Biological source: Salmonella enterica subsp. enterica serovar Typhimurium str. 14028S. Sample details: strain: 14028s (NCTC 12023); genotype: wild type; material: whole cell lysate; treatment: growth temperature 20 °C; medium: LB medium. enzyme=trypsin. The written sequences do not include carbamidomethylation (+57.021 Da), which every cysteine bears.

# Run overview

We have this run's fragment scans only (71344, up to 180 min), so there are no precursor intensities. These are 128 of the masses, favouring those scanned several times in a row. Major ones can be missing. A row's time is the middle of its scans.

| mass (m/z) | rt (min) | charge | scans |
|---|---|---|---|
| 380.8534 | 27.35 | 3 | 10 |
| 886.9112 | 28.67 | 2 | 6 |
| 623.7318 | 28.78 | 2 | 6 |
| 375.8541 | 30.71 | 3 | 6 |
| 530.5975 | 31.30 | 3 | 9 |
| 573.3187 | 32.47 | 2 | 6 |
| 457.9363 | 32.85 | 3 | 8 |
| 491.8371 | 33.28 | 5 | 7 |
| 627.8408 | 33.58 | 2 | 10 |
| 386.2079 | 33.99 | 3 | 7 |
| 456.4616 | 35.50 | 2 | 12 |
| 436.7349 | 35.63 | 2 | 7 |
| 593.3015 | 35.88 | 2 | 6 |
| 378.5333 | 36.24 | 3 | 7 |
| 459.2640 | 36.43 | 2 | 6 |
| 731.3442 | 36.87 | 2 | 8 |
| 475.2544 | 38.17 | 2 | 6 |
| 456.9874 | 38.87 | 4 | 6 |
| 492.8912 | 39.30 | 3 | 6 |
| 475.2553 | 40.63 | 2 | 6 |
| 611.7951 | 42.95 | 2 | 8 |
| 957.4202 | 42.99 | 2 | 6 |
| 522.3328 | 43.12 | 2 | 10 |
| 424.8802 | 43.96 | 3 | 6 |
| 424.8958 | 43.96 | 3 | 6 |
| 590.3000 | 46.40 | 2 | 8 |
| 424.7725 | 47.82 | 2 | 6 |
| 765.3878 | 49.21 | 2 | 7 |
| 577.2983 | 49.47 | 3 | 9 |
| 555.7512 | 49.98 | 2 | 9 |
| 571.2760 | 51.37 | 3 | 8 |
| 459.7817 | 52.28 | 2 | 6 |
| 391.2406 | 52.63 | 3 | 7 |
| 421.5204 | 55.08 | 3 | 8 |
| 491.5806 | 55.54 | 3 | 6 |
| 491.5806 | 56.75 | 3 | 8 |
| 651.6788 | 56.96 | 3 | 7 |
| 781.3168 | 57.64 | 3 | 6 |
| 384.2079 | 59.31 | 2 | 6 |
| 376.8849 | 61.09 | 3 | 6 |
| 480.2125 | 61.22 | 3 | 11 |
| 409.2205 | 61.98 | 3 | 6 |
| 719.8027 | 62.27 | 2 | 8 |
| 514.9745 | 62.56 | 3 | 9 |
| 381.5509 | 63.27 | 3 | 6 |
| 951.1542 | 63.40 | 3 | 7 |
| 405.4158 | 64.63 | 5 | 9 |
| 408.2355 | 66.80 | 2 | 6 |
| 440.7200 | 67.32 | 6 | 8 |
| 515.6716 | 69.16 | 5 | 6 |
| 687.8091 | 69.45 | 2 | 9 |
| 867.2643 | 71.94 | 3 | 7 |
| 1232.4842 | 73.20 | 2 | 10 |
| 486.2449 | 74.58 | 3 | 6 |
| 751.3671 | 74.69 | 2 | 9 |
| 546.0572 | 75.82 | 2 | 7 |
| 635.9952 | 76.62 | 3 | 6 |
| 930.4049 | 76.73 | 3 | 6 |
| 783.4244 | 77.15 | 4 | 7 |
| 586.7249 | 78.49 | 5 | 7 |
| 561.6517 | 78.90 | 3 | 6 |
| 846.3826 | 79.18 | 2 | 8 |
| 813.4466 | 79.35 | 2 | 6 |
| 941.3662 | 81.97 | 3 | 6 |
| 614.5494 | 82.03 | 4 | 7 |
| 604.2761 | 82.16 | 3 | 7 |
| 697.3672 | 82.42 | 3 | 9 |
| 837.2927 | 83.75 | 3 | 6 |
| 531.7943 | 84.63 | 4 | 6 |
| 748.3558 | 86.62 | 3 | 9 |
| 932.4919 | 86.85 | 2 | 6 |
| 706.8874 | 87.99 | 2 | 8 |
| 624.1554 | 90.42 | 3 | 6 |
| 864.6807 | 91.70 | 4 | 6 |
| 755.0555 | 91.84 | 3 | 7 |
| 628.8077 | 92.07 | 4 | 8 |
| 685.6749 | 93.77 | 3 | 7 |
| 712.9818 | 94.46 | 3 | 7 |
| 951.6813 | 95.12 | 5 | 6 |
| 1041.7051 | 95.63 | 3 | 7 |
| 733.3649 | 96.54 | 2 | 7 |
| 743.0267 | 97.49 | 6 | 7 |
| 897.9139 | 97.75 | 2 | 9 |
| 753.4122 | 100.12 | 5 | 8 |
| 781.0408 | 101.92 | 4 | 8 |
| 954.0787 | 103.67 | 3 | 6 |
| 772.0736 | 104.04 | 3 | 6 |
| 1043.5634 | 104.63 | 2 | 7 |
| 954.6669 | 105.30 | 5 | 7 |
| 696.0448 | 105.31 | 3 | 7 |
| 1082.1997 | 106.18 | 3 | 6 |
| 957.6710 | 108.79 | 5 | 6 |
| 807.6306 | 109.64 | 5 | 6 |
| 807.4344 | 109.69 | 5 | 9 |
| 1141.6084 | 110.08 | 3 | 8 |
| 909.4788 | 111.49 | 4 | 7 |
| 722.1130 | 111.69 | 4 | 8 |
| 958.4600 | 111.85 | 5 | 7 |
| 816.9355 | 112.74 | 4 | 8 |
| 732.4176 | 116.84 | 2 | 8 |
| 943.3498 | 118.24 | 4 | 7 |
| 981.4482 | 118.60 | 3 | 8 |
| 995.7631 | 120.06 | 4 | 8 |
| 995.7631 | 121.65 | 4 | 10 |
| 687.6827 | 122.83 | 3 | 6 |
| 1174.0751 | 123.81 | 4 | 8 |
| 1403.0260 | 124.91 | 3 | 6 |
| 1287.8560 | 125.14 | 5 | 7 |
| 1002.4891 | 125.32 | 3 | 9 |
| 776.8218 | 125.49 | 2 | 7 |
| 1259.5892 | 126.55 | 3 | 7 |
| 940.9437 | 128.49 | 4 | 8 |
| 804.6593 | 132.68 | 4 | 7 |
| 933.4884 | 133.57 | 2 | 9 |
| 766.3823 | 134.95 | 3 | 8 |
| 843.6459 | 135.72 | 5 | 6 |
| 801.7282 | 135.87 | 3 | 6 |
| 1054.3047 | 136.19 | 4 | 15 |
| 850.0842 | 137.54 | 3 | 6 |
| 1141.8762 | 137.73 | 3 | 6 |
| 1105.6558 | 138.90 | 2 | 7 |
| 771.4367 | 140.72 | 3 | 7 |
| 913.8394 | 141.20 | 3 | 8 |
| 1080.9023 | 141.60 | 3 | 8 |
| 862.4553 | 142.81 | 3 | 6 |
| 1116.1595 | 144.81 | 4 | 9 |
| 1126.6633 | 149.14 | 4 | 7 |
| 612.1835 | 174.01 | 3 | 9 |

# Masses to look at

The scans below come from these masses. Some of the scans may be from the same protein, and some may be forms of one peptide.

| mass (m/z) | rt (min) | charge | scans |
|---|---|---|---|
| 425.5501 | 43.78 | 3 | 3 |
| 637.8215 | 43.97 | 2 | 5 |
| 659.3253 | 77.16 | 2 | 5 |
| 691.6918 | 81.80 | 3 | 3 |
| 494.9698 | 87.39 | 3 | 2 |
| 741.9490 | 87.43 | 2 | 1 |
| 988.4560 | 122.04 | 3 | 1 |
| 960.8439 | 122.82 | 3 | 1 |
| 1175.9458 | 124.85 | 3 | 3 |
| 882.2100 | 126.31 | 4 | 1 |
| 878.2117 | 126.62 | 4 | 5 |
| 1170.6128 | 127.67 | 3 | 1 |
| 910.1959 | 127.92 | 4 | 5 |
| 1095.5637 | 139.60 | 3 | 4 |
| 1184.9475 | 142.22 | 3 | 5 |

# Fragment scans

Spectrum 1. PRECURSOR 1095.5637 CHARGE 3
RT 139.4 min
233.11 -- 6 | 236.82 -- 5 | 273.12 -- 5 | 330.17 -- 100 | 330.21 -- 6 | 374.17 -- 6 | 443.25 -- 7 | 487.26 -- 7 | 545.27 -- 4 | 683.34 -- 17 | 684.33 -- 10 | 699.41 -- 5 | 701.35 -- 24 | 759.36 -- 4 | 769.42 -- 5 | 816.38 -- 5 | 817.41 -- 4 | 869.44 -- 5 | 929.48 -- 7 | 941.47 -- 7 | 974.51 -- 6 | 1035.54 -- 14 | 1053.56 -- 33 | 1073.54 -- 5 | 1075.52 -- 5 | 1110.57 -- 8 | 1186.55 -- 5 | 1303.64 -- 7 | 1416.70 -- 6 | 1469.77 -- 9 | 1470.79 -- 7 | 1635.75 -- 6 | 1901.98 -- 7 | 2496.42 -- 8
Leading candidate: TIATENAPAAIGPYVQGVDLGSMVITSGQIPVD
Probability correct: 90%
Runners-up: nothing close
From: 2-iminobutanoate/2-iminopropanoate deaminase (ridA, Q7CP78)
Peak labels: 233.11 -> y2, 330.17 -> y3, 443.25 -> y4, 929.48 -> y9, 1303.64 -> y13, 701.35 -> b7, 869.44 -> b9, 1053.56 -> b11, 1110.57 -> b12, 1469.77 -> b15, 683.34 -> b7-H2O, 684.33 -> b7-NH3, 1035.54 -> b11-H2O, 273.12 -> int. SGQ, 374.17 -> int. TSGQ, 545.27 -> int. PYVQG

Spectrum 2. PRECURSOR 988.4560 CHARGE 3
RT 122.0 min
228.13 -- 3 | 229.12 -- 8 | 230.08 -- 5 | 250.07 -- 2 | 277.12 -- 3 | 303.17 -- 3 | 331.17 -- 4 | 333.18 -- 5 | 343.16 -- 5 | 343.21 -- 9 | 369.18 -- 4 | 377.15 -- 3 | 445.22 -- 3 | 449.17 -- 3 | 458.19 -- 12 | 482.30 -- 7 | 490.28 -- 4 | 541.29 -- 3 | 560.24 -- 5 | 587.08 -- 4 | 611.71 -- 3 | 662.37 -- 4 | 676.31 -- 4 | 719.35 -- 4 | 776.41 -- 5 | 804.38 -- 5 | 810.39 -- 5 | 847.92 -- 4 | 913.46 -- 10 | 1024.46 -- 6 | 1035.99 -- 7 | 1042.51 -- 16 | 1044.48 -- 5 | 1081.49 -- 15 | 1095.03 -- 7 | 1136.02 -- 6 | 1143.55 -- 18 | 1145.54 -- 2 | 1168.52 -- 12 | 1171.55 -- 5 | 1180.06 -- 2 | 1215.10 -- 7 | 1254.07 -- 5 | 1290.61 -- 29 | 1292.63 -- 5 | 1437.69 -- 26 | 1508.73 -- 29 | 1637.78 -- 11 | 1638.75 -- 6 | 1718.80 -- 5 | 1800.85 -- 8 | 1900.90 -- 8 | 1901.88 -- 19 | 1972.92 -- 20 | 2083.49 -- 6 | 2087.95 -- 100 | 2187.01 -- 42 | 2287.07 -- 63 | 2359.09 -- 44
Leading candidate: DLNDFATVN(deam)ATYEAFFTEHNATFPAR
Probability correct: 98%
Runners-up: nothing close
From: 2-iminobutanoate/2-iminopropanoate deaminase (ridA, Q7CP78)
Peak labels: 343.21 -> y3, 490.28 -> y4, 662.37 -> y6, 776.41 -> y7, 913.46 -> y8, 1042.51 -> y9, 1143.55 -> y10, 1290.61 -> y11, 1437.69 -> y12, 719.35 -> y12++, 1508.73 -> y13, 1637.78 -> y14, 1800.85 -> y15, 1901.88 -> y16, 1972.92 -> y17, 2087.95 -> y18, 1044.48 -> y18++, 2187.01 -> y19, 2359.09 -> y21, 1180.06 -> y21++, 229.12 -> b2, 343.16 -> b3, 458.19 -> b4, 810.39 -> y14-H2O++, 1136.02 -> y20-NH3++, 1171.55 -> y21-NH3++, 228.13 -> int. LN, 230.08 -> int. ND, 377.15 -> int. NDF

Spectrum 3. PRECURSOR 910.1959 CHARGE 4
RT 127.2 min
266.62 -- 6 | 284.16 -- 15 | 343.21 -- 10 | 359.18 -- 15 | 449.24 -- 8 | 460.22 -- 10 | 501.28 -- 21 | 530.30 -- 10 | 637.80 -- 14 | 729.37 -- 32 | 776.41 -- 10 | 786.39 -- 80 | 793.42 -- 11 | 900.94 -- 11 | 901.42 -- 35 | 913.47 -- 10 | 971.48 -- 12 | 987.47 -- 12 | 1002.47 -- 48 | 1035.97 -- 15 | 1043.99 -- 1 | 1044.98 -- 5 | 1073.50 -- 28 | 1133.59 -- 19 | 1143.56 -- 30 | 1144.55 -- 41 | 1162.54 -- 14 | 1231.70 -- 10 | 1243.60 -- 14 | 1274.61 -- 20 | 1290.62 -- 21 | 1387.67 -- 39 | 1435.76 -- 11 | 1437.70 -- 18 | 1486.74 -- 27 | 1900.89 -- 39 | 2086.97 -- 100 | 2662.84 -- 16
Against scan 2, this peptide measures about 674.41 Da heavier. Shared peaks include that scan's y3, y7, y8, y10, y11 and y12.
Leading candidate: TTVFVKDLNDFATVNATYEAFFTEHNATFPAR
Probability correct: 90%
Runners-up: nothing close
From: 2-iminobutanoate/2-iminopropanoate deaminase (ridA, Q7CP78)
Peak labels: 343.21 -> y3, 776.41 -> y7, 913.47 -> y8, 1143.56 -> y10, 1290.62 -> y11, 1437.70 -> y12, 2086.97 -> y18, 1043.99 -> y18++, 449.24 -> b4, 1133.59 -> b10, 284.16 -> b3-H2O, 530.30 -> b5-H2O, 501.28 -> b9-NH3++

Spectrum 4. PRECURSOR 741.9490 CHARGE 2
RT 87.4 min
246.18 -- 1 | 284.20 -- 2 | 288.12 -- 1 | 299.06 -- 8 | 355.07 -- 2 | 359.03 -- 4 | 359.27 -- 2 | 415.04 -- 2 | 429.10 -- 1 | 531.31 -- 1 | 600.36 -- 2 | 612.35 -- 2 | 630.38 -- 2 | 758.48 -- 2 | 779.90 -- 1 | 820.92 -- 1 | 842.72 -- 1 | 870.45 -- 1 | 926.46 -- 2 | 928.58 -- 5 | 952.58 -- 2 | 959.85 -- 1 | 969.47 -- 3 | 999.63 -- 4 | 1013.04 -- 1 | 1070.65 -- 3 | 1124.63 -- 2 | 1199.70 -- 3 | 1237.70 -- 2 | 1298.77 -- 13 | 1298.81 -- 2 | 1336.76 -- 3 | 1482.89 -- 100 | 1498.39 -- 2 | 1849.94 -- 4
Leading candidate: AIVEAAGLKVGDIVK
Probability correct: 99%
Runners-up: nothing close
From: 2-iminobutanoate/2-iminopropanoate deaminase (ridA, Q7CP78)
Peak labels: 246.18 -> y2, 359.27 -> y3, 531.31 -> y5, 630.38 -> y6, 758.48 -> y7, 928.58 -> y9, 999.63 -> y10, 1070.65 -> y11, 1199.70 -> y12, 600.36 -> y12++, 1298.77 -> y13, 284.20 -> b3, 952.58 -> b10, 1124.63 -> b12, 1237.70 -> b13, 1336.76 -> b14, 1482.89 -> prec

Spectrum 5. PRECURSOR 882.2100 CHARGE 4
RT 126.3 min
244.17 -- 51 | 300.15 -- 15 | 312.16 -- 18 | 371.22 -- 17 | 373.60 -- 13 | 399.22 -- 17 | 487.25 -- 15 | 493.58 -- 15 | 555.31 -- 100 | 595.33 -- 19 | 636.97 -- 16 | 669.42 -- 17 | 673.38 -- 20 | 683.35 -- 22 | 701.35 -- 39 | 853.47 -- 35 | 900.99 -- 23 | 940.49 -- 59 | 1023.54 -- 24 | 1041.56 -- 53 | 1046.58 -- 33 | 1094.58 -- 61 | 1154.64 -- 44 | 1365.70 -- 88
Leading candidate: TIATENAPAAIGPYVQGVDLGSM(ox)VITSGQIPVDPK
Probability correct: 60%
Runners-up: nothing close
From: 2-iminobutanoate/2-iminopropanoate deaminase (ridA, Q7CP78), if the peptide is right
Peak labels: 244.17 -> y2, 555.31 -> y5, 853.47 -> y8, 1041.56 -> y10, 1154.64 -> y11, 701.35 -> b7, 1023.54 -> y10-H2O, 683.35 -> b7-H2O, 312.16 -> int. PVD

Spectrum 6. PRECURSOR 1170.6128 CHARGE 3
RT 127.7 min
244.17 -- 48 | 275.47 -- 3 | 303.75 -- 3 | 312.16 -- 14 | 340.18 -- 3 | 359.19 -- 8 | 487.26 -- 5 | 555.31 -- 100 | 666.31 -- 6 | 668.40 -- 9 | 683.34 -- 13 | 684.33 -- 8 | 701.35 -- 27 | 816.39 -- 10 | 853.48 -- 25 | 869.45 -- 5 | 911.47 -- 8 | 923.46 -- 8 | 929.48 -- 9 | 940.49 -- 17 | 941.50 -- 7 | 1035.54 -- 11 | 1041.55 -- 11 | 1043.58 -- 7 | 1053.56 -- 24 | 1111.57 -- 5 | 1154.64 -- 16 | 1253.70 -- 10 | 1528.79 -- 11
Relative to scan 1, the neutral mass is about 225.15 Da heavier. Recurring here: that scan's b7 and b11. Moved by the same mass: scan 1's y3 to 555.31 (y5 here), y4 to 668.40 (y6 here), y9 to 1154.64 (y11 here).
Leading candidate: TIATENAPAAIGPYVQGVDLGSMVITSGQIPVDPK
Probability correct: 90%
Runners-up: nothing close
From: 2-iminobutanoate/2-iminopropanoate deaminase (ridA, Q7CP78)
Peak labels: 244.17 -> y2, 359.19 -> y3, 555.31 -> y5, 668.40 -> y6, 853.48 -> y8, 1041.55 -> y10, 1154.64 -> y11, 1253.70 -> y12, 701.35 -> b7, 1053.56 -> b11, 683.34 -> b7-H2O, 923.46 -> b10-NH3, 1035.54 -> b11-H2O, 312.16 -> int. PVD

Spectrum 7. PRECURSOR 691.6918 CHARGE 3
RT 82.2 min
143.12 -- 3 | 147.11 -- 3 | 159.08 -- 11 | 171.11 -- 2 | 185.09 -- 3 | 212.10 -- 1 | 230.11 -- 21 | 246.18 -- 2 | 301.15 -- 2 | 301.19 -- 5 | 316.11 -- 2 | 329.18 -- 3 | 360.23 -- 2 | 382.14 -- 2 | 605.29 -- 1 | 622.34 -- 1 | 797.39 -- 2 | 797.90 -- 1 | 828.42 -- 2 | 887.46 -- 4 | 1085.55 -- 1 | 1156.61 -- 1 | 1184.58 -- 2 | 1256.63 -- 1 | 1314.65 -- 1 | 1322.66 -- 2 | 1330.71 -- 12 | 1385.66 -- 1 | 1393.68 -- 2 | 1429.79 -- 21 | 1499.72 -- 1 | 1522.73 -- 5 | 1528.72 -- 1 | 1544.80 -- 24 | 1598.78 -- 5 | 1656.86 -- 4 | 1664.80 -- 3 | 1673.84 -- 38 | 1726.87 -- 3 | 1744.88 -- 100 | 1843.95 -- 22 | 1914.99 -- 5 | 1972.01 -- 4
Leading candidate: TGAVAEDVSAQARQSLENVK
Probability correct: 99%
Runners-up: nothing close
From: 2-iminobutanoate/2-iminopropanoate deaminase (ridA, Q7CP78)
Peak labels: 147.11 -> y1, 246.18 -> y2, 360.23 -> y3, 622.34 -> y11++, 1330.71 -> y12, 1429.79 -> y13, 1544.80 -> y14, 1673.84 -> y15, 1744.88 -> y16, 1843.95 -> y17, 1914.99 -> y18, 1972.01 -> y19, 159.08 -> b2, 230.11 -> b3, 329.18 -> b4, 1256.63 -> b13, 828.42 -> y15-H2O++, 1726.87 -> y16-H2O, 212.10 -> b3-H2O, 301.19 -> a4, 143.12 -> int. AV-CO, 171.11 -> int. AV, 316.11 -> int. AED

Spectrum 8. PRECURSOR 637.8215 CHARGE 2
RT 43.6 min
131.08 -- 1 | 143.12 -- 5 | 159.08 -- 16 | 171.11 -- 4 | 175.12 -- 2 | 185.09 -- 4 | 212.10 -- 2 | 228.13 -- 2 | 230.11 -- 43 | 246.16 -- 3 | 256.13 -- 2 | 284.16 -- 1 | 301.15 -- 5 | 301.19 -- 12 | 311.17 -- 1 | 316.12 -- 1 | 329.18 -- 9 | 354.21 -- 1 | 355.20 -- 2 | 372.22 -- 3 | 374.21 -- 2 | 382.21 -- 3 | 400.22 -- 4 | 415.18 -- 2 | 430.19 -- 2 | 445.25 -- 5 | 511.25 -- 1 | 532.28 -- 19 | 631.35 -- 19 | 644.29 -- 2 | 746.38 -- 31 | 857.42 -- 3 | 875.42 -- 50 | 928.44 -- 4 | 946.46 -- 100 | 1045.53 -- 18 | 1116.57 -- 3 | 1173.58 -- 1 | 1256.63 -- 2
Relative to scan 7, this peptide measures about 798.43 Da lighter. Shared peaks include that scan's b2, b3 and b4. Moved by the same mass: that scan's y12 to 532.28 (y5 here), y13 to 631.35 (y6 here), y14 to 746.38 (y7 here), y15 to 875.42 (y8 here), y16 to 946.46 (y9 here).
Leading candidate: TGAVAEDVSAQAR
Probability correct: 99%
Runners-up: nothing close
From: 2-iminobutanoate/2-iminopropanoate deaminase (ridA, Q7CP78)
Peak labels: 175.12 -> y1, 246.16 -> y2, 374.21 -> y3, 445.25 -> y4, 532.28 -> y5, 631.35 -> y6, 746.38 -> y7, 875.42 -> y8, 946.46 -> y9, 1045.53 -> y10, 1116.57 -> y11, 1173.58 -> y12, 159.08 -> b2, 230.11 -> b3, 329.18 -> b4, 400.22 -> b5, 644.29 -> b7, 857.42 -> y8-H2O, 928.44 -> y9-H2O, 212.10 -> b3-H2O, 311.17 -> b4-H2O, 382.21 -> b5-H2O, 511.25 -> b6-H2O, 131.08 -> a2, 301.19 -> a4, 372.22 -> a5, 143.12 -> int. AV-CO, 171.11 -> int. AV, 228.13 -> int. GAV, 316.12 -> int. AED, 415.18 -> int. VAED

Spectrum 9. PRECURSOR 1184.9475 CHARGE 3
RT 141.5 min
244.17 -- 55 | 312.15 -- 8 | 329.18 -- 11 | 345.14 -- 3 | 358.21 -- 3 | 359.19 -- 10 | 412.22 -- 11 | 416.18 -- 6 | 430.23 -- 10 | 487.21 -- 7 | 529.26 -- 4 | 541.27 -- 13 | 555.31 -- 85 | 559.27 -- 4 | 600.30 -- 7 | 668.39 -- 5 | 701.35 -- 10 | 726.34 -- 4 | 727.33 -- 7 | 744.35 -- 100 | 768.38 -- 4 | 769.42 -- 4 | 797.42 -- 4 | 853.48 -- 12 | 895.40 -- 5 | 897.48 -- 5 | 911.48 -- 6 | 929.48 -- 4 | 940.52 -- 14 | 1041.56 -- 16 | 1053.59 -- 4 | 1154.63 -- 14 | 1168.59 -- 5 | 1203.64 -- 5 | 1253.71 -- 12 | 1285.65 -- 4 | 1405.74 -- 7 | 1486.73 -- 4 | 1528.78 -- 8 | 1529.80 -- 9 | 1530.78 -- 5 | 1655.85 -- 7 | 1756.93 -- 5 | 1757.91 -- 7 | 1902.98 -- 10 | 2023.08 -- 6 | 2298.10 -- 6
Leading candidate: (carb)-TIATENAPAAIGPYVQGVDLGSMVITSGQIPVDPK
Probability correct: 35%
Runners-up: nothing close
From: 2-iminobutanoate/2-iminopropanoate deaminase (ridA, Q7CP78), if the peptide is right
Peak labels: 244.17 -> y2, 359.19 -> y3, 555.31 -> y5, 668.39 -> y6, 853.48 -> y8, 940.52 -> y9, 1041.56 -> y10, 1154.63 -> y11, 1253.71 -> y12, 1528.78 -> y15, 1756.93 -> y17, 329.18 -> b3, 430.23 -> b4, 559.27 -> b5, 744.35 -> b7, 2023.08 -> y20-H2O, 412.22 -> b4-H2O, 541.27 -> b5-H2O, 726.34 -> b7-H2O, 727.33 -> b7-NH3, 312.15 -> int. PVD, 345.14 -> int. TEN, 416.18 -> int. ATEN

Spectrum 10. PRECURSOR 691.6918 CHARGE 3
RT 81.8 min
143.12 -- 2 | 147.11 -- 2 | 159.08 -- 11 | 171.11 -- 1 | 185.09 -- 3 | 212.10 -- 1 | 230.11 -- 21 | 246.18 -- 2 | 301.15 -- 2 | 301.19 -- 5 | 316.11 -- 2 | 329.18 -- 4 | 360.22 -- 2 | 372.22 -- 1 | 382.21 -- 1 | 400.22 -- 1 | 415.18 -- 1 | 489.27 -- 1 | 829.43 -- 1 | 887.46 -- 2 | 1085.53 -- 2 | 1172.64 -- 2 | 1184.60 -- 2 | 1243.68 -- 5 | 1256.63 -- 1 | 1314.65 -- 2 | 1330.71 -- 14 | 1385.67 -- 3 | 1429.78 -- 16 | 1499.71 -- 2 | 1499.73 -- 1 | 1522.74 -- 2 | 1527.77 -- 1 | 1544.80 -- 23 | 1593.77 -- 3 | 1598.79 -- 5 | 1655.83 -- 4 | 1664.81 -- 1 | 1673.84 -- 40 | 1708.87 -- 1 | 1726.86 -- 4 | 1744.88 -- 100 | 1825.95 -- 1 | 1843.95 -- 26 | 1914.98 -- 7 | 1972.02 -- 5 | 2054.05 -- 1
The same precursor as scan 7 and at about the same time. Recurring here: scan 7's y12, y13, y14, y15, y16, y17, y18 and y19.
Leading candidate: TGAVAEDVSAQARQSLENVK
Probability correct: 99%
Runners-up: nothing close
From: 2-iminobutanoate/2-iminopropanoate deaminase (ridA, Q7CP78)
Peak labels: 147.11 -> y1, 246.18 -> y2, 360.22 -> y3, 489.27 -> y4, 1172.64 -> y10, 1243.68 -> y11, 1330.71 -> y12, 1429.78 -> y13, 1544.80 -> y14, 1673.84 -> y15, 1744.88 -> y16, 1843.95 -> y17, 1914.98 -> y18, 1972.02 -> y19, 159.08 -> b2, 230.11 -> b3, 329.18 -> b4, 400.22 -> b5, 1256.63 -> b13, 1527.77 -> y14-NH3, 1655.83 -> y15-H2O, 1825.95 -> y17-H2O, 212.10 -> b3-H2O, 382.21 -> b5-H2O, 301.19 -> a4, 372.22 -> a5, 143.12 -> int. AV-CO, 171.11 -> int. AV, 316.11 -> int. AED, 415.18 -> int. VAED

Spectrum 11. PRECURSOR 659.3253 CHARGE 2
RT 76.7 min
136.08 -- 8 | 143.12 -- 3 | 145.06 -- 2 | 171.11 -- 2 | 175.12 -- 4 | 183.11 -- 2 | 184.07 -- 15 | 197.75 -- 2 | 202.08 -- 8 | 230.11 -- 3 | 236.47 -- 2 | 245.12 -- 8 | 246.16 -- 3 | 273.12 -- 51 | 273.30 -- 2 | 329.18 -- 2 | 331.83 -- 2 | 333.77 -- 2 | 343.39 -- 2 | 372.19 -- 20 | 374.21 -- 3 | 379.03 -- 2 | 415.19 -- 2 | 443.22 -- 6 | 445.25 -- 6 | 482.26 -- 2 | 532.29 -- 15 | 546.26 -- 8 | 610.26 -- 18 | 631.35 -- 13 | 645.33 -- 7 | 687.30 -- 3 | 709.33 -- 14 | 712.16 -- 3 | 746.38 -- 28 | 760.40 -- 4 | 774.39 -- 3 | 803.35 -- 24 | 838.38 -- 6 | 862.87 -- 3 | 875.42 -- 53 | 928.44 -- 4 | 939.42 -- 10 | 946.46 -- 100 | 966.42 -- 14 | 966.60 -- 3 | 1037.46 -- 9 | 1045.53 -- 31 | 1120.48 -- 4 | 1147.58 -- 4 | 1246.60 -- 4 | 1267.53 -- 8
Compared with scan 8, this peptide measures about 43.01 Da heavier. Shared peaks include scan 8's y3, y4, y5, y6, y7, y8, y9 and y10. Shifted by that mass: scan 8's b2 to 202.08, b3 to 273.12, b4 to 372.19, b5 to 443.22.
Leading candidate: (carb)-TGAVAEDVSAQAR
Probability correct: 90%
Runners-up: nothing close
From: 2-iminobutanoate/2-iminopropanoate deaminase (ridA, Q7CP78)
Peak labels: 175.12 -> y1, 246.16 -> y2, 374.21 -> y3, 445.25 -> y4, 532.29 -> y5, 631.35 -> y6, 746.38 -> y7, 875.42 -> y8, 946.46 -> y9, 1045.53 -> y10, 145.06 -> b1, 202.08 -> b2, 273.12 -> b3, 372.19 -> b4, 443.22 -> b5, 928.44 -> y9-H2O, 184.07 -> b2-H2O, 245.12 -> a3, 143.12 -> int. AV-CO, 171.11 -> int. AV, 415.19 -> int. VAED

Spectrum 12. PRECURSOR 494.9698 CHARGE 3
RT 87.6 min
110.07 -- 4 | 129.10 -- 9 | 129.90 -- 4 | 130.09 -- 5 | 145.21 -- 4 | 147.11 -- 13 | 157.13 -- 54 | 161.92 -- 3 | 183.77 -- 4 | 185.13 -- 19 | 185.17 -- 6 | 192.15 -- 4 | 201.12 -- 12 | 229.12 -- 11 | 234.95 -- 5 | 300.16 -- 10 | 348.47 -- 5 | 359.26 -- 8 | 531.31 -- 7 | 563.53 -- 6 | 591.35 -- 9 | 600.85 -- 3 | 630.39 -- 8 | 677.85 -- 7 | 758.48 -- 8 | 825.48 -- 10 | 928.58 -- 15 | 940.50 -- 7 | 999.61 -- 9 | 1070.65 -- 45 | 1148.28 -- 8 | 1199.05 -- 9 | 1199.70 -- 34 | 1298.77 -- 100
The same neutral mass as scan 4, at another charge and at about the same time. Recurring here: scan 4's y5, y6, y7, y9, y10, y11, y12 and y13.
Leading candidate: AIVEAAGLKVGDIVK
Probability correct: 99%
Runners-up: nothing close
From: 2-iminobutanoate/2-iminopropanoate deaminase (ridA, Q7CP78)
Peak labels: 147.11 -> y1, 359.26 -> y3, 531.31 -> y5, 630.39 -> y6, 758.48 -> y7, 928.58 -> y9, 999.61 -> y10, 1070.65 -> y11, 1199.70 -> y12, 1298.77 -> y13, 185.13 -> b2, 129.10 -> y1-H2O, 130.09 -> y1-NH3, 591.35 -> y12-H2O++, 157.13 -> a2, 201.12 -> int. VE-CO, 229.12 -> int. VE, 300.16 -> int. VEA

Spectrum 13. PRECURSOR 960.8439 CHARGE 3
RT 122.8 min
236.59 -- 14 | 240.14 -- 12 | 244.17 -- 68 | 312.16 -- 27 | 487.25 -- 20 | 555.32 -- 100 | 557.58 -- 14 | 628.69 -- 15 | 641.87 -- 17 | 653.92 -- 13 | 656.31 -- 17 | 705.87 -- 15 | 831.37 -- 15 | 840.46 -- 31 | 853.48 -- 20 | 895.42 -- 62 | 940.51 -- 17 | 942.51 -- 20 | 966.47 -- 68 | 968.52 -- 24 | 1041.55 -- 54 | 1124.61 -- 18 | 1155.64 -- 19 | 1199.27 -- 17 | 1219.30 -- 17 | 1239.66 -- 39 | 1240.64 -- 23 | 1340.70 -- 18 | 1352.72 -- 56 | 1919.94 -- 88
Against scan 6, the neutral mass is about 629.31 Da lighter. Shared peaks include scan 6's y2, y5, y8 and y10.
Leading candidate: APAAIGPYVQGVDLGSMVITSGQIPVDPK
Probability correct: 90%
Runners-up: nothing close
From: 2-iminobutanoate/2-iminopropanoate deaminase (ridA, Q7CP78)
Peak labels: 244.17 -> y2, 555.32 -> y5, 853.48 -> y8, 940.51 -> y9, 1041.55 -> y10, 240.14 -> b3, 840.46 -> b9, 968.52 -> b10, 1124.61 -> b12, 1239.66 -> b13, 1352.72 -> b14, 312.16 -> int. PVD

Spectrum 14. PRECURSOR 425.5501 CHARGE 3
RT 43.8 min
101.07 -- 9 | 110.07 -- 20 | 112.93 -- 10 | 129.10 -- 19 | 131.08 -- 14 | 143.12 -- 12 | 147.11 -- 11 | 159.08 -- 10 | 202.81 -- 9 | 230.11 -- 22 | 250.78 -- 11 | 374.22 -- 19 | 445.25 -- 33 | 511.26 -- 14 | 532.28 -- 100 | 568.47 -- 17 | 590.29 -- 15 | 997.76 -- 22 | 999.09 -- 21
Same neutral mass as scan 8, in a different charge state and at about the same time. Recurring here: scan 8's b2, b3, y3, y4 and y5.
Leading candidate: TGAVAEDVSAQAR
Probability correct: 90%
Runners-up: nothing close
From: 2-iminobutanoate/2-iminopropanoate deaminase (ridA, Q7CP78)
Peak labels: 374.22 -> y3, 445.25 -> y4, 532.28 -> y5, 159.08 -> b2, 230.11 -> b3, 511.26 -> b6-H2O, 131.08 -> a2, 101.07 -> imm(Q)

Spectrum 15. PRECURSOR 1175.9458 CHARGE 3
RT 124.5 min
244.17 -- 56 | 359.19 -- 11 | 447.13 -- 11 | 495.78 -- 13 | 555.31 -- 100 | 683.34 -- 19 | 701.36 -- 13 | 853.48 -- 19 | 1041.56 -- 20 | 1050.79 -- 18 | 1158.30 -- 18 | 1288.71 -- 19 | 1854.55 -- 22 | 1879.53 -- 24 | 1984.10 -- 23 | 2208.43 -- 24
Against scan 6, this peptide measures about 16.00 Da heavier. Recurring here: scan 6's b7, y2, y3, y5, y8 and y10.
Leading candidate: TIATENAPAAIGPYVQGVDLGSM(ox)VITSGQIPVDPK
Probability correct: 60%
Runners-up: nothing close
From: 2-iminobutanoate/2-iminopropanoate deaminase (ridA, Q7CP78), if the peptide is right
Peak labels: 244.17 -> y2, 359.19 -> y3, 555.31 -> y5, 853.48 -> y8, 1041.56 -> y10, 701.36 -> b7, 683.34 -> b7-H2O

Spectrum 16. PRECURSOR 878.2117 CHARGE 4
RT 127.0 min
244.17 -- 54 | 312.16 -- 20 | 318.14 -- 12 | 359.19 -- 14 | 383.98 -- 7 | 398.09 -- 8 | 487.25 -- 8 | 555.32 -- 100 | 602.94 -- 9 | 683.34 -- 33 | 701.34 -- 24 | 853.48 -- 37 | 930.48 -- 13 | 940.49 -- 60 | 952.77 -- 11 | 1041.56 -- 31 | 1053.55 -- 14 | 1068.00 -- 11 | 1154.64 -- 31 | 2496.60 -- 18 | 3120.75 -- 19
Same neutral mass as scan 6, at another charge. Shared peaks include scan 6's b7, b11, y2, y3, y5, y8, y10 and y11.
Leading candidate: TIATENAPAAIGPYVQGVDLGSMVITSGQIPVDPK
Probability correct: 90%
Runners-up: nothing close
From: 2-iminobutanoate/2-iminopropanoate deaminase (ridA, Q7CP78)
Peak labels: 244.17 -> y2, 359.19 -> y3, 555.32 -> y5, 853.48 -> y8, 1041.56 -> y10, 1154.64 -> y11, 701.34 -> b7, 1053.55 -> b11, 683.34 -> b7-H2O, 312.16 -> int. PVD, 318.14 -> int. GPY

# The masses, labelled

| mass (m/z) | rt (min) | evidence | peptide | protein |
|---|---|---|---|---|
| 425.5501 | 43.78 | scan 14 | TGAVAEDVSAQAR | ridA |
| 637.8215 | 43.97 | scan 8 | TGAVAEDVSAQAR | ridA |
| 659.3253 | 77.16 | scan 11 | (carb)-TGAVAEDVSAQAR | ridA |
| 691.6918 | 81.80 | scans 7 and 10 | TGAVAEDVSAQARQSLENVK | ridA |
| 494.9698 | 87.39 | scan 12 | AIVEAAGLKVGDIVK | ridA |
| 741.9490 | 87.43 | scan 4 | AIVEAAGLKVGDIVK | ridA |
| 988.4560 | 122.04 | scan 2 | DLNDFATVN(deam)ATYEAFFTEHNATFPAR | ridA |
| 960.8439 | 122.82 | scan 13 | APAAIGPYVQGVDLGSMVITSGQIPVDPK | ridA |
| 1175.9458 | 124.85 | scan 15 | TIATENAPAAIGPYVQGVDLGSM(ox)VITSGQIPVDPK (uncertain) | ridA, if the peptide is right |
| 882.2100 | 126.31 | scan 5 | TIATENAPAAIGPYVQGVDLGSM(ox)VITSGQIPVDPK (uncertain) | ridA, if the peptide is right |
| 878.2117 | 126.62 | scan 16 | TIATENAPAAIGPYVQGVDLGSMVITSGQIPVDPK | ridA |
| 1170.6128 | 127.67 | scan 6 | TIATENAPAAIGPYVQGVDLGSMVITSGQIPVDPK | ridA |
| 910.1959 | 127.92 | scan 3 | TTVFVKDLNDFATVNATYEAFFTEHNATFPAR | ridA |
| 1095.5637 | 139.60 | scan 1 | TIATENAPAAIGPYVQGVDLGSMVITSGQIPVD | ridA |
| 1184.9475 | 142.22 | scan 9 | (carb)-TIATENAPAAIGPYVQGVDLGSMVITSGQIPVDPK (only a guess) | ridA, if the peptide is right |

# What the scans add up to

- Scans 1, 2, 3, 4, 6, 7, 8, 10, 11, 12, 13, 14 and 16: 8 peptides of 2-iminobutanoate/2-iminopropanoate deaminase (ridA, Q7CP78). These scans cover residues 4-105 of its 128 residues. Scans 5, 9 and 15 may belong here too.